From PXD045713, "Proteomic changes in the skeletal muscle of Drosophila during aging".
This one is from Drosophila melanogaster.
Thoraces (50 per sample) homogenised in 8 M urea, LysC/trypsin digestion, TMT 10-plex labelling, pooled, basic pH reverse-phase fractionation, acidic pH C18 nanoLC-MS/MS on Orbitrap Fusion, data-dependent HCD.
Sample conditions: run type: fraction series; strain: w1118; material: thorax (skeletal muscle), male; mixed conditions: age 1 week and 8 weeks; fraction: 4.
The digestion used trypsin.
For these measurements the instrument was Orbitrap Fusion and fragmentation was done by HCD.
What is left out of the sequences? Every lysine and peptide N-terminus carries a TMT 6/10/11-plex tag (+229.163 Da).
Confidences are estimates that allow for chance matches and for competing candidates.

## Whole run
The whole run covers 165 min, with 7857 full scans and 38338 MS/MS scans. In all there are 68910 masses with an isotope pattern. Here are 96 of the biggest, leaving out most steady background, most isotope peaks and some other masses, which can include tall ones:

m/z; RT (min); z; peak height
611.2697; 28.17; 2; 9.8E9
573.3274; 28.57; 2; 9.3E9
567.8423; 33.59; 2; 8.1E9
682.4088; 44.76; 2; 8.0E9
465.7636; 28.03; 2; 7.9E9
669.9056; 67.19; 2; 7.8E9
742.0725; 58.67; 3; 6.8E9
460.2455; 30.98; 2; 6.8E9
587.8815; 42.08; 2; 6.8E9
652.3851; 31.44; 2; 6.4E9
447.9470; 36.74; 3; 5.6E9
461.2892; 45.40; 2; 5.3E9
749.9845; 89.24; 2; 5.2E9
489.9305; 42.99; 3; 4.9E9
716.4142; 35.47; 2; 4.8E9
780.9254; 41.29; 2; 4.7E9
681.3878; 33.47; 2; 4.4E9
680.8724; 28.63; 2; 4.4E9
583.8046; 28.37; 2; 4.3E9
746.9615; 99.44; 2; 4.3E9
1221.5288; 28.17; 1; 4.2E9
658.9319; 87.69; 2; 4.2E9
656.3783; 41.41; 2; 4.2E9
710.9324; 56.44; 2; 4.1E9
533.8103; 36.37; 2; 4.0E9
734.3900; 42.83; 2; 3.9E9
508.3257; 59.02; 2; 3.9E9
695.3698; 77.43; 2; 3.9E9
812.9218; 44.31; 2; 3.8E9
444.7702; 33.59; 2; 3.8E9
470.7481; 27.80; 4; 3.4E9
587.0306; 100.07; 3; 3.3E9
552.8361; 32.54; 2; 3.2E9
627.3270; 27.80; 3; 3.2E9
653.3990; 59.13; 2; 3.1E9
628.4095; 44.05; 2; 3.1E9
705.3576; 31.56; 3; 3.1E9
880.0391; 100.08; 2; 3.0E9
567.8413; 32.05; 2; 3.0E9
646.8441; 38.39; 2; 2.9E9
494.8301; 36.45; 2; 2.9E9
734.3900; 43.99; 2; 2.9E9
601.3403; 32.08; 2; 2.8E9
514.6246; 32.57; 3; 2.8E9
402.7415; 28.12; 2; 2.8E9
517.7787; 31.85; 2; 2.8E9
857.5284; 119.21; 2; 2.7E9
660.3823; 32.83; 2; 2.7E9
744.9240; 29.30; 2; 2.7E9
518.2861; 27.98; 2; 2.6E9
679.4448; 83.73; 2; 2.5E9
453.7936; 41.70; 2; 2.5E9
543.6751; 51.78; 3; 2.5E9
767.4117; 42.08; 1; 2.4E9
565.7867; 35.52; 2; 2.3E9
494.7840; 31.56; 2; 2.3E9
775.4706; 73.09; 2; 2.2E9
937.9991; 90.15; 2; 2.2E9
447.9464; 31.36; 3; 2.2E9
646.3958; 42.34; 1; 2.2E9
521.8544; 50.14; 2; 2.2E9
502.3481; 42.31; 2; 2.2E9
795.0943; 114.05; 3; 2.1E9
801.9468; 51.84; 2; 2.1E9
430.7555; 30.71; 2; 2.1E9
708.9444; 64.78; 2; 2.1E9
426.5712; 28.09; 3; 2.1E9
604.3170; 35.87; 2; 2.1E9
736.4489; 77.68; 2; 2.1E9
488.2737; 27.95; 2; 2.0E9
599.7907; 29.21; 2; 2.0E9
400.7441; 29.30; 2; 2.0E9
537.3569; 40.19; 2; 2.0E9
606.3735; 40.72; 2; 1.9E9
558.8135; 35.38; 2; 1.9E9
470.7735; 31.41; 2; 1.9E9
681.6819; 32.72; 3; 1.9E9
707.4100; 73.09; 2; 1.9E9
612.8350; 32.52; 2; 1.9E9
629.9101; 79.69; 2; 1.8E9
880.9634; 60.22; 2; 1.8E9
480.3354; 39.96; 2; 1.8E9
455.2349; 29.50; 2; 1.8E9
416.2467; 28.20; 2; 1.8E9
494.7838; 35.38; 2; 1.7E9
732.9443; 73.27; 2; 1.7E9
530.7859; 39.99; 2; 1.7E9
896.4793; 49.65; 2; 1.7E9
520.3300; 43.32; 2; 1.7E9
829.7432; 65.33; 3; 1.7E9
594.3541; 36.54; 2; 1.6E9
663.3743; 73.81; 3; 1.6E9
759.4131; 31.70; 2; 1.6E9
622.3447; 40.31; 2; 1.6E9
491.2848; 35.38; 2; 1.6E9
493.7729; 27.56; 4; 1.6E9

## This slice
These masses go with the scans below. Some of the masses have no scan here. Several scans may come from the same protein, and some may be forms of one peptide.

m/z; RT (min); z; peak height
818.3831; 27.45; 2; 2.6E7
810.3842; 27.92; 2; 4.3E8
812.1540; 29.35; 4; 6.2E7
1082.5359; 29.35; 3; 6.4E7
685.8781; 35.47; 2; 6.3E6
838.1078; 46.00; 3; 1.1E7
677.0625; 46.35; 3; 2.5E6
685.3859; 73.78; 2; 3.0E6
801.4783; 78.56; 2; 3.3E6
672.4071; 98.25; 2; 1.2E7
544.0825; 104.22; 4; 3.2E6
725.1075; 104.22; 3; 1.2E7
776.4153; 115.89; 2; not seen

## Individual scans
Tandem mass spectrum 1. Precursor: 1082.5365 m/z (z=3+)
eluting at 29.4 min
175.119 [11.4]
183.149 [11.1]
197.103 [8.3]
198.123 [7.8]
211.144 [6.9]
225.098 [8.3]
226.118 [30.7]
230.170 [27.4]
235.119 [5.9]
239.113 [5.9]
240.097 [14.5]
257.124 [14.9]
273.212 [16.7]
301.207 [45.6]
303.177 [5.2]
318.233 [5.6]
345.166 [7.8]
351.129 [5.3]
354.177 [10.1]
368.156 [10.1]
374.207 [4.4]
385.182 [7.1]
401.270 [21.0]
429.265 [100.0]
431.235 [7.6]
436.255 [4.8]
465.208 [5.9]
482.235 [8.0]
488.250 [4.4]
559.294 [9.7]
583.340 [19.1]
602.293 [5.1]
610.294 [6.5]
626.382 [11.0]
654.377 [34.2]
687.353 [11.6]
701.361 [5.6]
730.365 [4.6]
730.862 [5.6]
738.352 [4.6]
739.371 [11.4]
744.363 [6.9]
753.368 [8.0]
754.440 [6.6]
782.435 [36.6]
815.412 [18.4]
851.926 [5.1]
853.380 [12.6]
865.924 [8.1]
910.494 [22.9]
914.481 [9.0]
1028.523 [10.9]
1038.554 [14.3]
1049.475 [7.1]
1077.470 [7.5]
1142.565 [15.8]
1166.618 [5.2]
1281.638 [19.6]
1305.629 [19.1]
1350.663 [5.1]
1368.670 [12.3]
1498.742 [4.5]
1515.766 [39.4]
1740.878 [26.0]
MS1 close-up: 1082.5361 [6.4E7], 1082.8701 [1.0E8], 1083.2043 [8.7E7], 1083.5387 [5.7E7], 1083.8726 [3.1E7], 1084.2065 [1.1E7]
Peptide call: AQPGAQQQQDSHPQPIYNNVQQQQQR, 0.99
What each peak is: 175.12 [y1], 183.15 [int(PI-28)], 197.10 [int(SH-28)], 198.12 [int(QP-28)], 211.14 [int(PI)], 225.10 [int(SH)], 226.12 [int(QP)], 230.17 [whole tag], 235.12 [int(HP)], 257.12 [int(QQ)], 273.21 [a1], 301.21 [b1], 303.18 [y2], 354.18 [int(QPGA)], 374.21 [int(PIY)], 385.18 [int(QQQ)], 401.27 [a2], 429.27 [b2], 431.24 [y3], 436.26 [int(PQPI)], 482.24 [int(PGAQQ)], 488.25 [int(PIYN)], 559.29 [y4], 583.34 [b4], 602.29 [int(PIYNN)], 610.29 [int(PGAQQQ)], 626.38 [a5], 654.38 [b5], 687.35 [y5], 701.36 [int(PIYNNV)], 744.36 [b12-18^2], 753.37 [b12^2], 754.44 [a6], 782.44 [b6], 815.41 [y6], 865.92 [b14^2], 910.49 [b7], 914.48 [y7], 1028.52 [y8], 1038.55 [b8], 1142.57 [y9], 1166.62 [b9], 1281.64 [b10], 1305.63 [y10], 1350.66 [b11-18], 1368.67 [b11], 1498.74 [y12-17], 1515.77 [y12], 1740.88 [y14]

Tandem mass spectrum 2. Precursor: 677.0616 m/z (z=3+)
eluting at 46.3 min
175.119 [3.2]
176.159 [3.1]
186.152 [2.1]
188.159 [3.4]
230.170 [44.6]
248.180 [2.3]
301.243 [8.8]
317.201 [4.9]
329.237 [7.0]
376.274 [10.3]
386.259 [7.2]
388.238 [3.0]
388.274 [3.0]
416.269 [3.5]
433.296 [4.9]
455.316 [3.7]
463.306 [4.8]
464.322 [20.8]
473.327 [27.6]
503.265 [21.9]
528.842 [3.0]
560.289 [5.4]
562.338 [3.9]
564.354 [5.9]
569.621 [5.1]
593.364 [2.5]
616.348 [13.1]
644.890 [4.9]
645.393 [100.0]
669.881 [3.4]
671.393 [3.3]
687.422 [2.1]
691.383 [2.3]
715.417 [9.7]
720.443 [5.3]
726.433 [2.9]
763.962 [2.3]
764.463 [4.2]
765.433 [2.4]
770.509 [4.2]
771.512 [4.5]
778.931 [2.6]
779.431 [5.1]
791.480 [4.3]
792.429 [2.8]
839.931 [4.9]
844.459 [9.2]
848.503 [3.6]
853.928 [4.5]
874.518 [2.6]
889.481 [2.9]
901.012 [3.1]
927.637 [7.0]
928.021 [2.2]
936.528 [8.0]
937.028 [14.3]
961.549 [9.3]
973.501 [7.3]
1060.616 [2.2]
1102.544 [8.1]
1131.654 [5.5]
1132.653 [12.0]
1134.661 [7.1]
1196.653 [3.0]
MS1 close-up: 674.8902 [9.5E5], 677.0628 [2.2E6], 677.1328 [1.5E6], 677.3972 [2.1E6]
Peptide call: SADLVEEEPKPK, 0.99
What each peak is: 230.17 [whole tag], 317.20 [b1], 376.27 [y1], 388.24 [b2], 455.32 [y2-18], 464.32 [y4^2], 473.33 [y2], 503.27 [b3], 528.84 [y5^2], 593.36 [y6^2], 616.35 [b4], 671.39 [p-17^3], 687.42 [a5], 715.42 [b5], 763.96 [y9^2], 764.46 [y9^2 iso1], 778.93 [b10^2], 844.46 [b6], 927.64 [y4], 973.50 [b7], 1102.54 [b8]

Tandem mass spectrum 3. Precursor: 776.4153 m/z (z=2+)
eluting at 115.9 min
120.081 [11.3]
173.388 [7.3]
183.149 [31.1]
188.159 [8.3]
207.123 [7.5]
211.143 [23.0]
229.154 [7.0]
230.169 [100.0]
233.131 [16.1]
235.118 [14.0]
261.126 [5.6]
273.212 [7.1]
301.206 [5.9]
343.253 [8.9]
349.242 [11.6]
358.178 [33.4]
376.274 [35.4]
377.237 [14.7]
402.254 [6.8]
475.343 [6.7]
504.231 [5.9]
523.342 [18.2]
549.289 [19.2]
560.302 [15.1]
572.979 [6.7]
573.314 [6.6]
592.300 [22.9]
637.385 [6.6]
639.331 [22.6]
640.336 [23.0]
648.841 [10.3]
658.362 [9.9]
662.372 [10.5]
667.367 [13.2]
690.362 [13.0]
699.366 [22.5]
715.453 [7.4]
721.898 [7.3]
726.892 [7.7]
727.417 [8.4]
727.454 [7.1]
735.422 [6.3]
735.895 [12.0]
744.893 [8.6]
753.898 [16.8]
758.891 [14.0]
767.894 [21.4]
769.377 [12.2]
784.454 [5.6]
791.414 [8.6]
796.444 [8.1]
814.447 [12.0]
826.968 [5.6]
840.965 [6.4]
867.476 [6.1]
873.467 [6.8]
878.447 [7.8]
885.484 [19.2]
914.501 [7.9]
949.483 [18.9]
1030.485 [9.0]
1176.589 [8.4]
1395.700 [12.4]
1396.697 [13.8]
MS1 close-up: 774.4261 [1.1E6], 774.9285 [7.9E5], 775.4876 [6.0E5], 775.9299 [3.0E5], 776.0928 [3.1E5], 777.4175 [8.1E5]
Peptide call: FFDEFNFK, 0.99
What each peak is: 120.08 [imm. F], 230.17 [whole tag], 349.24 [a1], 376.27 [y1], 377.24 [b1], 523.34 [y2], 637.39 [y3], 639.33 [b3], 767.89 [p-17^2], 784.45 [y4]

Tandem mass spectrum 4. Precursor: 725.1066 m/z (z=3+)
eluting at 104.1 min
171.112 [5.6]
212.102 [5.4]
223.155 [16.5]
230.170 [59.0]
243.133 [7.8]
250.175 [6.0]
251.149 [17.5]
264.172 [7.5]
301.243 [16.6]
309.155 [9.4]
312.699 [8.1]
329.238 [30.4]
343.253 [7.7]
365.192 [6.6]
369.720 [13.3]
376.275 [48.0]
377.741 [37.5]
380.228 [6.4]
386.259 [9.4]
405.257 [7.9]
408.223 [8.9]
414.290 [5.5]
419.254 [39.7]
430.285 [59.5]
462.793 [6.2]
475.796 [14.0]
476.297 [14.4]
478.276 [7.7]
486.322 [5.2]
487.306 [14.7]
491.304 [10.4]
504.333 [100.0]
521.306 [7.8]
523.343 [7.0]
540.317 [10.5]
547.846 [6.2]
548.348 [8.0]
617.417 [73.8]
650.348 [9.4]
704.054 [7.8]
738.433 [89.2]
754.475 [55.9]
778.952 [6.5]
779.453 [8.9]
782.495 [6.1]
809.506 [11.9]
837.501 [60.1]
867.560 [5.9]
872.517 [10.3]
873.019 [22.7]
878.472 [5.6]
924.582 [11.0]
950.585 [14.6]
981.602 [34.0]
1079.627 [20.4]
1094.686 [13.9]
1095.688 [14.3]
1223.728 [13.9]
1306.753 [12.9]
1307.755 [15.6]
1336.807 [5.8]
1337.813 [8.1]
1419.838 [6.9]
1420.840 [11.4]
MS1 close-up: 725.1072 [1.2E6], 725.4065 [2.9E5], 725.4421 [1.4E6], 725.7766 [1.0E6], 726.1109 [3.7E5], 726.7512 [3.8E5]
Peptide call: VTPPNVIELGGIHIQK, 0.99
What each peak is: 171.11 [int(LG)], 212.10 [int(PN)], 223.16 [int(IH-28)], 230.17 [whole tag], 243.13 [int(IE)], 251.15 [int(IH)], 301.24 [a1], 309.16 [int(PPN)], 329.24 [b1], 365.19 [int(GGIH)], 376.28 [y1], 377.74 [y4^2], 408.22 [int(PPNV)], 430.29 [b2], 462.79 [y6^2], 486.32 [y2-18], 487.31 [y2-17], 491.30 [y7^2], 504.33 [y2], 521.31 [int(PPNVI)], 547.85 [y8^2], 548.35 [y8^2 iso1], 617.42 [y3], 650.35 [int(PPNVIE)], 738.43 [b5], 754.48 [y4], 778.95 [b13^2], 779.45 [b13^2 iso1], 809.51 [a6], 837.50 [b6], 867.56 [y5], 872.52 [y14^2], 924.58 [y6], 950.59 [b7], 981.60 [y7], 1079.63 [b8], 1094.69 [y8], 1095.69 [y8 iso1], 1223.73 [y9], 1306.75 [b11], 1307.76 [b11 iso1], 1336.81 [y10], 1337.81 [y10 iso1], 1419.84 [b12], 1420.84 [b12 iso1]

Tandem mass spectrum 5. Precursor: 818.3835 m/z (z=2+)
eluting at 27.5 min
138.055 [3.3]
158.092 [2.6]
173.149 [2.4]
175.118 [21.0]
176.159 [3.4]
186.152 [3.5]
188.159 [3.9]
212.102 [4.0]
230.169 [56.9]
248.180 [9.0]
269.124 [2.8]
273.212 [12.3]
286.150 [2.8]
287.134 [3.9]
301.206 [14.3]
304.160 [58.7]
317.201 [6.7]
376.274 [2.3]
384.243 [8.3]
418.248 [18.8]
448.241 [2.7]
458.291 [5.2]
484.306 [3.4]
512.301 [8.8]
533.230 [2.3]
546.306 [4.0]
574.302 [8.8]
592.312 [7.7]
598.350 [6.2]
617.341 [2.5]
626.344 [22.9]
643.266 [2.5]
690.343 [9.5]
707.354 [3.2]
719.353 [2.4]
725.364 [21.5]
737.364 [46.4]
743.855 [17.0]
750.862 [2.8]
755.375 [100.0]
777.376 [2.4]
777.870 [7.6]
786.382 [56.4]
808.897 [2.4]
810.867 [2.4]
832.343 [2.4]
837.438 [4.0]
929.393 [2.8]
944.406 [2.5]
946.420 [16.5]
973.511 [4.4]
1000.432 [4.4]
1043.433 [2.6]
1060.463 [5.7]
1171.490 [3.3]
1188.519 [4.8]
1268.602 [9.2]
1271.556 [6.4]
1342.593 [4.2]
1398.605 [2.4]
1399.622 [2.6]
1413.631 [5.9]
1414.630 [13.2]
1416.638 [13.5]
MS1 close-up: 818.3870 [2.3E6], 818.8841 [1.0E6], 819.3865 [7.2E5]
Peptide call: AM[Oxidation]QNPNTTNDER, 0.99
What each peak is: 158.09 [y1-17], 175.12 [y1], 230.17 [whole tag], 273.21 [a1], 286.15 [y2-18], 287.13 [y2-17], 301.21 [b1], 304.16 [y2], 384.24 [b2-64], 448.24 [b2], 512.30 [b3-64], 533.23 [y4], 626.34 [b4-64], 643.27 [int(PNTTND)], 690.34 [b4], 786.38 [p-64^2], 832.34 [y7-17], 837.44 [b6-64], 929.39 [y8-17], 946.42 [y8], 1043.43 [y9-17], 1060.46 [y9], 1171.49 [y10-17], 1188.52 [y10], 1268.60 [b10-64], 1271.56 [y11-64]

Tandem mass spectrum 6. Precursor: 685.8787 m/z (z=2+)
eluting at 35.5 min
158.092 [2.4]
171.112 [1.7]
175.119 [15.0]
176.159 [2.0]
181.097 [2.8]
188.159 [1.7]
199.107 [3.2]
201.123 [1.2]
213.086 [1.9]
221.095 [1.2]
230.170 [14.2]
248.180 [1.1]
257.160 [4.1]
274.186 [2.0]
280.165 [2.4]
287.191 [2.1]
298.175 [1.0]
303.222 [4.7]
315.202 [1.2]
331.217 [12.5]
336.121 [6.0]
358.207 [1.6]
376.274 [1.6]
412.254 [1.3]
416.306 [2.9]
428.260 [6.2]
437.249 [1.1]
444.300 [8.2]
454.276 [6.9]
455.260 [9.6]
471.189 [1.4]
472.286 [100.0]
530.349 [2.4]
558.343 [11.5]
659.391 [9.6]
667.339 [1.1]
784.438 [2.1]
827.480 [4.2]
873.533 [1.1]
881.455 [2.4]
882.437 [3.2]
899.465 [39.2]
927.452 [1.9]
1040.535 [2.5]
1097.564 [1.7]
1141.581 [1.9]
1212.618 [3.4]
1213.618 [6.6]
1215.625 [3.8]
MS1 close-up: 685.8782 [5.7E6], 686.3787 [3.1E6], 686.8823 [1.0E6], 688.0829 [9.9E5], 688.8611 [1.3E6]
Peptide call: TLNEPDPTVR, 0.99
What each peak is: 158.09 [y1-17], 171.11 [int(PT-28)], 175.12 [y1], 181.10 [int(PT-18)], 199.11 [int(PT)], 201.12 [int(TV)], 213.09 [int(PD)], 230.17 [whole tag], 257.16 [y2-17], 274.19 [y2], 280.17 [int(PTV-18)], 298.18 [int(PTV)], 303.22 [a1], 331.22 [b1], 358.21 [y3-17], 416.31 [a2], 444.30 [b2], 454.28 [y4-18], 455.26 [y4-17], 472.29 [y4], 530.35 [a3], 558.34 [b3], 667.34 [y6-17], 784.44 [b5], 881.46 [b6-18], 882.44 [b6-17], 899.47 [b6], 927.45 [y8], 1040.54 [y9], 1097.56 [b8]

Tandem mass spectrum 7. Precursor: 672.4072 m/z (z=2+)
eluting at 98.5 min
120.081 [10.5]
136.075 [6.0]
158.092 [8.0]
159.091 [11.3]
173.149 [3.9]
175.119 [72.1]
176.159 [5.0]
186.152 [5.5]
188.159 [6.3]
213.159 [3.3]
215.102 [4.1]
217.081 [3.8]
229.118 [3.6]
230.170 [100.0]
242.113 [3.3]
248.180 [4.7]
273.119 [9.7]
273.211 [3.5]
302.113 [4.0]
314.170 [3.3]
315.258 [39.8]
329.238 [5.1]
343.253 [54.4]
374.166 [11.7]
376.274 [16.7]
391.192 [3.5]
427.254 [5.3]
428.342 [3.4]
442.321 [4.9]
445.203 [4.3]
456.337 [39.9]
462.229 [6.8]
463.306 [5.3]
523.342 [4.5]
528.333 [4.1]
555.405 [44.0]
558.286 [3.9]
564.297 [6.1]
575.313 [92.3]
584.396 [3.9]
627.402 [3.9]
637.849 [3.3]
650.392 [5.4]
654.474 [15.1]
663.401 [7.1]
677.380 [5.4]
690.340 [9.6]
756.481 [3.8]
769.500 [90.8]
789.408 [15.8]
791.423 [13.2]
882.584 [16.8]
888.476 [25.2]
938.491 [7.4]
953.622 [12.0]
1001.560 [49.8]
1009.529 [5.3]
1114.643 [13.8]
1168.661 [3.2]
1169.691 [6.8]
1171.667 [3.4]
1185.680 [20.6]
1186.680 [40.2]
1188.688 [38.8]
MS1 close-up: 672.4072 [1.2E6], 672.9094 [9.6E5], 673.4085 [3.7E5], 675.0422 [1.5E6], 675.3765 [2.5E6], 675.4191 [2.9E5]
Peptide call: ILVVDLATDR, 0.99
What each peak is: 158.09 [y1-17], 175.12 [y1], 213.16 [int(LV)], 215.10 [int(VD)], 217.08 [int(TD)], 229.12 [int(DL)], 230.17 [whole tag], 273.12 [y2-17], 314.17 [int(VVD)], 315.26 [a1], 343.25 [b1], 374.17 [y3-17], 391.19 [y3], 427.25 [int(LVVD)], 428.34 [a2], 445.20 [y4-17], 456.34 [b2], 462.23 [y4], 555.41 [b3], 558.29 [y5-17], 575.31 [y5], 654.47 [b4], 663.40 [p-18^2], 690.34 [y6], 769.50 [b5], 789.41 [y7], 882.58 [b6], 888.48 [y8], 953.62 [b7], 1001.56 [y9], 1169.69 [b9]

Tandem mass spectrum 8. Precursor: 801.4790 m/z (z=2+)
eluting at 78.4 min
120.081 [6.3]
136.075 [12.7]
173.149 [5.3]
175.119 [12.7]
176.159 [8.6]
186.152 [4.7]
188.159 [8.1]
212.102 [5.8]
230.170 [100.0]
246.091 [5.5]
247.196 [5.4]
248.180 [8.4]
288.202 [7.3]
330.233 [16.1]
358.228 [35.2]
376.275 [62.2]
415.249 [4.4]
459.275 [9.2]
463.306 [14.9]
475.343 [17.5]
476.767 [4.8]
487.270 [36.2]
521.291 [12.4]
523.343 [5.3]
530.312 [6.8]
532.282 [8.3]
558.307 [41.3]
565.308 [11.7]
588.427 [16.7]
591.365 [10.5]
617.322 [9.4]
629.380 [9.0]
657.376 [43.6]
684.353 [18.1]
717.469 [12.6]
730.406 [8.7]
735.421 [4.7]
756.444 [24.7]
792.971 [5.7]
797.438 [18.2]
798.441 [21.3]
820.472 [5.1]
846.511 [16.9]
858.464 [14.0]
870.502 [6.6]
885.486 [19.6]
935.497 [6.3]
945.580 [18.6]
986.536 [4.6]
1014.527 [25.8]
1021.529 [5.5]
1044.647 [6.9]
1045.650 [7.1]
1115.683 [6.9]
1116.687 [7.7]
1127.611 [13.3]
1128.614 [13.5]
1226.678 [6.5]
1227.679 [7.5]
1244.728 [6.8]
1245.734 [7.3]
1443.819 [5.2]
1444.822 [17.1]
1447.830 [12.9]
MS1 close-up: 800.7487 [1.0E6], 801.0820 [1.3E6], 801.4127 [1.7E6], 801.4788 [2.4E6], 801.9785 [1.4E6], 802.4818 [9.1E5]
Peptide call: QEAVVEELVK, 0.99
What each peak is: 230.17 [whole tag], 330.23 [a1], 358.23 [b1], 376.28 [y1], 415.25 [y5-17^2], 459.28 [a2], 475.34 [y2], 487.27 [b2], 530.31 [a3], 558.31 [b3], 588.43 [y3], 629.38 [a4], 657.38 [b4], 717.47 [y4], 756.44 [b5], 792.97 [p-17^2], 846.51 [y5], 885.49 [b6], 945.58 [y6], 986.54 [a7], 1014.53 [b7], 1044.65 [y7], 1045.65 [y7 iso1], 1115.68 [y8], 1116.69 [y8 iso1], 1127.61 [b8], 1128.61 [b8 iso1], 1226.68 [b9], 1227.68 [b9 iso1], 1244.73 [y9], 1245.73 [y9 iso1]

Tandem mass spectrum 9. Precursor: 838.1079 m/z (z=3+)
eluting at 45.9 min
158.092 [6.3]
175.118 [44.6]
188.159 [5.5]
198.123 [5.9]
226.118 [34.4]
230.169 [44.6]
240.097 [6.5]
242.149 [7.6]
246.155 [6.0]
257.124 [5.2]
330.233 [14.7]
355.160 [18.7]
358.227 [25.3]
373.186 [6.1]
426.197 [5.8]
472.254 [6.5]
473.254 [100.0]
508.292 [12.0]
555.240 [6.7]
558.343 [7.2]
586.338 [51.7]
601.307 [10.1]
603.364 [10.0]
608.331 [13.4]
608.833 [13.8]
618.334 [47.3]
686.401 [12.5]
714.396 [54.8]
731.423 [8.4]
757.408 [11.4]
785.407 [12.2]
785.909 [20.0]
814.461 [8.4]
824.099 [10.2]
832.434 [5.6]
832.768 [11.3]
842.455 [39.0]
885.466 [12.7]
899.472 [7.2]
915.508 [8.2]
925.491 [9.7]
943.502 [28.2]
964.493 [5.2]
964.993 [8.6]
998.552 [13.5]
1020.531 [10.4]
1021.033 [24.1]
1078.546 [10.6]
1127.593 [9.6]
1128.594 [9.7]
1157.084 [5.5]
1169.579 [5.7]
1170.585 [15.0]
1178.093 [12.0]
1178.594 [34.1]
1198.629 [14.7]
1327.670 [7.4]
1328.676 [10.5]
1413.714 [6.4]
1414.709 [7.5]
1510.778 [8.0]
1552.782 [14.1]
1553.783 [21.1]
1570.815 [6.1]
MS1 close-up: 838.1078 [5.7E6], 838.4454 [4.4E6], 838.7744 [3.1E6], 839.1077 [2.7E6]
Peptide call: QDLQQTPQEAELQRPQFAR, 0.99
What each peak is: 158.09 [y1-17], 175.12 [y1], 198.12 [int(PQ-28)], 226.12 [int(PQ)], 230.17 [whole tag], 242.15 [int(LQ)], 246.16 [y2], 257.12 [int(QQ)], 330.23 [a1], 355.16 [int(PQE)], 358.23 [b1], 373.19 [int(PQF)], 426.20 [int(PQEA)], 473.25 [b2], 508.29 [y8^2], 555.24 [int(PQEAE)], 558.34 [a3], 586.34 [b3], 601.31 [y5-17], 608.33 [y10^2], 608.83 [y10^2 iso1], 618.33 [y5], 686.40 [a4], 714.40 [b4], 757.41 [y6-17], 785.41 [y13^2], 785.91 [y13^2 iso1], 814.46 [a5], 832.43 [p-17^3], 832.77 [p-17^3 iso1], 842.46 [b5], 885.47 [y7-17], 915.51 [a6], 925.49 [b6-18], 943.50 [b6], 998.55 [y8-17], 1020.53 [y17^2], 1021.03 [y17^2 iso1], 1127.59 [y9-17], 1128.59 [y9-17 iso1], 1198.63 [y10-17], 1327.67 [y11-17], 1328.68 [y11-17 iso1], 1552.78 [y13-17], 1553.78 [y13-17 iso1]

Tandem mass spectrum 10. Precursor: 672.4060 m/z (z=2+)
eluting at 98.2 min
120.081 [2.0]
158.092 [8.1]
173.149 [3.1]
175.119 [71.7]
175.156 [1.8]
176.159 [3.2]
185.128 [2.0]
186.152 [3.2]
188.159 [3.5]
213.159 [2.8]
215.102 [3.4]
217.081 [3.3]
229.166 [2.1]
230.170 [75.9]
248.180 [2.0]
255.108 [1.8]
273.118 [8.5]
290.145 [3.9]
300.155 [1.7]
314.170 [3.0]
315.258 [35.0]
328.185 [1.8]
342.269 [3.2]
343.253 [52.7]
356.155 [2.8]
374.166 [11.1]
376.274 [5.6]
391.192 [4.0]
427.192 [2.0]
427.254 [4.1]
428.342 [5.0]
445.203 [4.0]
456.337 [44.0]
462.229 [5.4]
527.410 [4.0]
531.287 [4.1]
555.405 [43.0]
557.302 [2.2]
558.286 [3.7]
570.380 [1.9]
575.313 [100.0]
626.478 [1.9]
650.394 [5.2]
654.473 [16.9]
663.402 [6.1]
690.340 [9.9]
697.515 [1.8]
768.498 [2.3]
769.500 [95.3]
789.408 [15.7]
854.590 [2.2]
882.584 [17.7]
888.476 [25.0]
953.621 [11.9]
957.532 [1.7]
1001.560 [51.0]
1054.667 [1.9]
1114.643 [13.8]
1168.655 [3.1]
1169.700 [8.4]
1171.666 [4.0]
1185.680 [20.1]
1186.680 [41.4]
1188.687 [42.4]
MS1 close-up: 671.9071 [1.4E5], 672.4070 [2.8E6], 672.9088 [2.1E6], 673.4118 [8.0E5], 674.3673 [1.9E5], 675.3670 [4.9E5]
Same precursor as scan 7 and at about the same time. The peaks in common include that scan's y1, y3, y4, y5, y6, y7, y8 and y9.
Peptide call: ILVVDLATDR, 0.99
What each peak is: 158.09 [y1-17], 175.12 [y1], 185.13 [int(LA)], 213.16 [int(LV)], 215.10 [int(VD)], 217.08 [int(TD)], 230.17 [whole tag], 273.12 [y2-17], 290.15 [y2], 300.16 [int(DLA)], 314.17 [int(VVD)], 315.26 [a1], 328.19 [int(VDL)], 343.25 [b1], 374.17 [y3-17], 391.19 [y3], 427.25 [int(LVVD)], 428.34 [a2], 445.20 [y4-17], 456.34 [b2], 462.23 [y4], 527.41 [a3], 555.41 [b3], 557.30 [y5-18], 558.29 [y5-17], 575.31 [y5], 626.48 [a4], 654.47 [b4], 663.40 [p-18^2], 690.34 [y6], 769.50 [b5], 789.41 [y7], 854.59 [a6], 882.58 [b6], 888.48 [y8], 953.62 [b7], 1001.56 [y9], 1054.67 [b8], 1169.70 [b9]

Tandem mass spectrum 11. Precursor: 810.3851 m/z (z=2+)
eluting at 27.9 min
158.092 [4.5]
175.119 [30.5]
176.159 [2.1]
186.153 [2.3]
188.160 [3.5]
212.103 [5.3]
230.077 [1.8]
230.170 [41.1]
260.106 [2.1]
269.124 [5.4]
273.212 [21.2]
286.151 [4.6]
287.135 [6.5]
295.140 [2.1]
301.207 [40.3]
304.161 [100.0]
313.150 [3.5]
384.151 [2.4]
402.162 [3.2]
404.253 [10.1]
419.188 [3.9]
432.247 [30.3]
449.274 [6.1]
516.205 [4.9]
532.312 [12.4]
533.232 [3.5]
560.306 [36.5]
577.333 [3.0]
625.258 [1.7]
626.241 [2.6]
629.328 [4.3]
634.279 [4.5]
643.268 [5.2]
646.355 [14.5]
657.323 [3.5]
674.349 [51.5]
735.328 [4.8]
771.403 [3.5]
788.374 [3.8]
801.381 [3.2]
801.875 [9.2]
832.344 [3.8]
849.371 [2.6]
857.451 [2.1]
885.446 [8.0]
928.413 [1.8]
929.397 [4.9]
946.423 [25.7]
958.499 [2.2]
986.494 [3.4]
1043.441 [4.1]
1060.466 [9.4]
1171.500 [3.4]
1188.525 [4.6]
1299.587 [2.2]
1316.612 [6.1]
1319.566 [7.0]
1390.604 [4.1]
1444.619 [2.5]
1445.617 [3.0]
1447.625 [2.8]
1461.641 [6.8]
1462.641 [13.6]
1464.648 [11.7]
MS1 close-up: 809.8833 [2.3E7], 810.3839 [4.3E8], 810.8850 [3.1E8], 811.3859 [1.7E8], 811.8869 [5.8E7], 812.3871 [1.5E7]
Compared with scan 5, this peptide measures about 16.00 Da lighter. The peaks in common include scan 5's b1, y1, y2, y4, y8, y9 and y10. Moved by the same mass: scan 5's b2 to 432.25, b4 to 674.35.
Peptide call: AMQNPNTTNDER, 0.99
What each peak is: 158.09 [y1-17], 175.12 [y1], 212.10 [int(NP)], 230.08 [int(ND)], 230.17 [whole tag], 260.11 [int(MQ)], 273.21 [a1], 286.15 [y2-18], 287.14 [y2-17], 295.14 [int(PNT-18)], 301.21 [b1], 304.16 [y2], 313.15 [int(PNT)], 402.16 [y3-17], 404.25 [a2], 419.19 [y3], 432.25 [b2], 516.21 [y4-17], 532.31 [a3], 533.23 [y4], 560.31 [b3], 634.28 [y5], 643.27 [int(PNTTND)], 646.36 [a4], 657.32 [b4-17], 674.35 [b4], 735.33 [y6], 771.40 [b5], 801.38 [p-18^2], 801.88 [p-17^2], 832.34 [y7-17], 849.37 [y7], 857.45 [a6], 885.45 [b6], 928.41 [y8-18], 929.40 [y8-17], 946.42 [y8], 958.50 [a7], 986.49 [b7], 1043.44 [y9-17], 1060.47 [y9], 1171.50 [y10-17], 1188.53 [y10], 1299.59 [b10-17], 1316.61 [b10], 1319.57 [y11]

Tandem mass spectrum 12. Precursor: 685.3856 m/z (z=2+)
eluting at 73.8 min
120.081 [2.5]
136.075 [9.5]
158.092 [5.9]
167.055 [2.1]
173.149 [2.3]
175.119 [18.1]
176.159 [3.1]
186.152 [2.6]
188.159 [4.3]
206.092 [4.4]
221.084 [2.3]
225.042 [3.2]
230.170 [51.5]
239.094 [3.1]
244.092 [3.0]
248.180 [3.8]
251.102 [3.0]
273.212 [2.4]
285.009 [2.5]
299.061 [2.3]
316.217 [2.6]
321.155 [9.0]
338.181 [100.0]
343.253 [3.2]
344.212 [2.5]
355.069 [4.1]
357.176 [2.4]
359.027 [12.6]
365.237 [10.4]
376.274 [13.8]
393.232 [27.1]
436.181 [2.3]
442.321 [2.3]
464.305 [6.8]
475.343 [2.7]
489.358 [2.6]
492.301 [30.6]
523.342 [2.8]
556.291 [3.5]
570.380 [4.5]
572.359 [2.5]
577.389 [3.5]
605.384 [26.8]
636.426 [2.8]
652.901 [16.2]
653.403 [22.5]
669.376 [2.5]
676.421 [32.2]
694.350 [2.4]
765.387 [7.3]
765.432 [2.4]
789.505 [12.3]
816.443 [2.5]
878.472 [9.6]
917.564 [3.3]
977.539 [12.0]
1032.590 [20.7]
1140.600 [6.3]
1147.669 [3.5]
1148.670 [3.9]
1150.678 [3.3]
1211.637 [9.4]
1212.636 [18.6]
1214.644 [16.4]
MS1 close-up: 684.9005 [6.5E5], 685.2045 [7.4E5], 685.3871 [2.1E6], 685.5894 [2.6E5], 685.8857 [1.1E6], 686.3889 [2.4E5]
Peptide call: YVIALQDYR, 0.99
What each peak is: 136.08 [imm. Y], 158.09 [y1-17], 175.12 [y1], 230.17 [whole tag], 244.09 [int(QD)], 321.16 [y2-17], 338.18 [y2], 357.18 [int(LQD)], 365.24 [a1], 393.23 [b1], 436.18 [y3-17], 464.31 [a2], 492.30 [b2], 577.39 [a3], 605.38 [b3], 676.42 [b4], 694.35 [y5], 765.39 [y6], 789.51 [b5], 878.47 [y7], 917.56 [b6], 977.54 [y8], 1032.59 [b7]

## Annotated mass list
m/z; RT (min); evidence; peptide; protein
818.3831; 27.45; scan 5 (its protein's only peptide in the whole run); AM[Oxidation]QNPNTTNDER; whd (rests on one peptide)
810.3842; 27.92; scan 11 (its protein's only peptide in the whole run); AMQNPNTTNDER; whd (rests on one peptide)
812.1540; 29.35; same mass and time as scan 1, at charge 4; AQPGAQQQQDSHPQPIYNNVQQQQQR; Uncharacterized protein, isoform G (A8DYZ9)
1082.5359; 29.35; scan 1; AQPGAQQQQDSHPQPIYNNVQQQQQR; Uncharacterized protein, isoform G (A8DYZ9)
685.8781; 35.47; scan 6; TLNEPDPTVR; msps
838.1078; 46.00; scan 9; QDLQQTPQEAELQRPQFAR; Uncharacterized protein, isoform G (A8DYZ9)
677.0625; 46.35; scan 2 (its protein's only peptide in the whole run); SADLVEEEPKPK; hook (rests on one peptide)
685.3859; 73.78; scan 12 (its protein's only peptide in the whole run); YVIALQDYR; ck (rests on one peptide)
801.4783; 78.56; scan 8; QEAVVEELVK; msps
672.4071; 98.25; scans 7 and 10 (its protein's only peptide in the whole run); ILVVDLATDR; yellow-e (rests on one peptide)
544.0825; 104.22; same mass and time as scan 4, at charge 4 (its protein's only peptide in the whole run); VTPPNVIELGGIHIQK; UDP-glucuronosyltransferase (D6W4K8) (rests on one peptide)
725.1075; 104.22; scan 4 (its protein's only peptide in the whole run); VTPPNVIELGGIHIQK; UDP-glucuronosyltransferase (D6W4K8) (rests on one peptide)
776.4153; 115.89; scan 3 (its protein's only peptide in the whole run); FFDEFNFK; Uncharacterized protein, isoform A (Q9XZ32) (rests on one peptide)

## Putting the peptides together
- Scans 1 and 9: 2 peptides of Uncharacterized protein, isoform G (Dmel\CG44085, A8DYZ9). These scans cover residues 443-468 and 816-834 of its 942 residues.
- Scans 6 and 8: 2 peptides of Protein mini spindles (msps, Q9VEZ3). These scans cover residues 122-131 and 447-456 of its 2042 residues.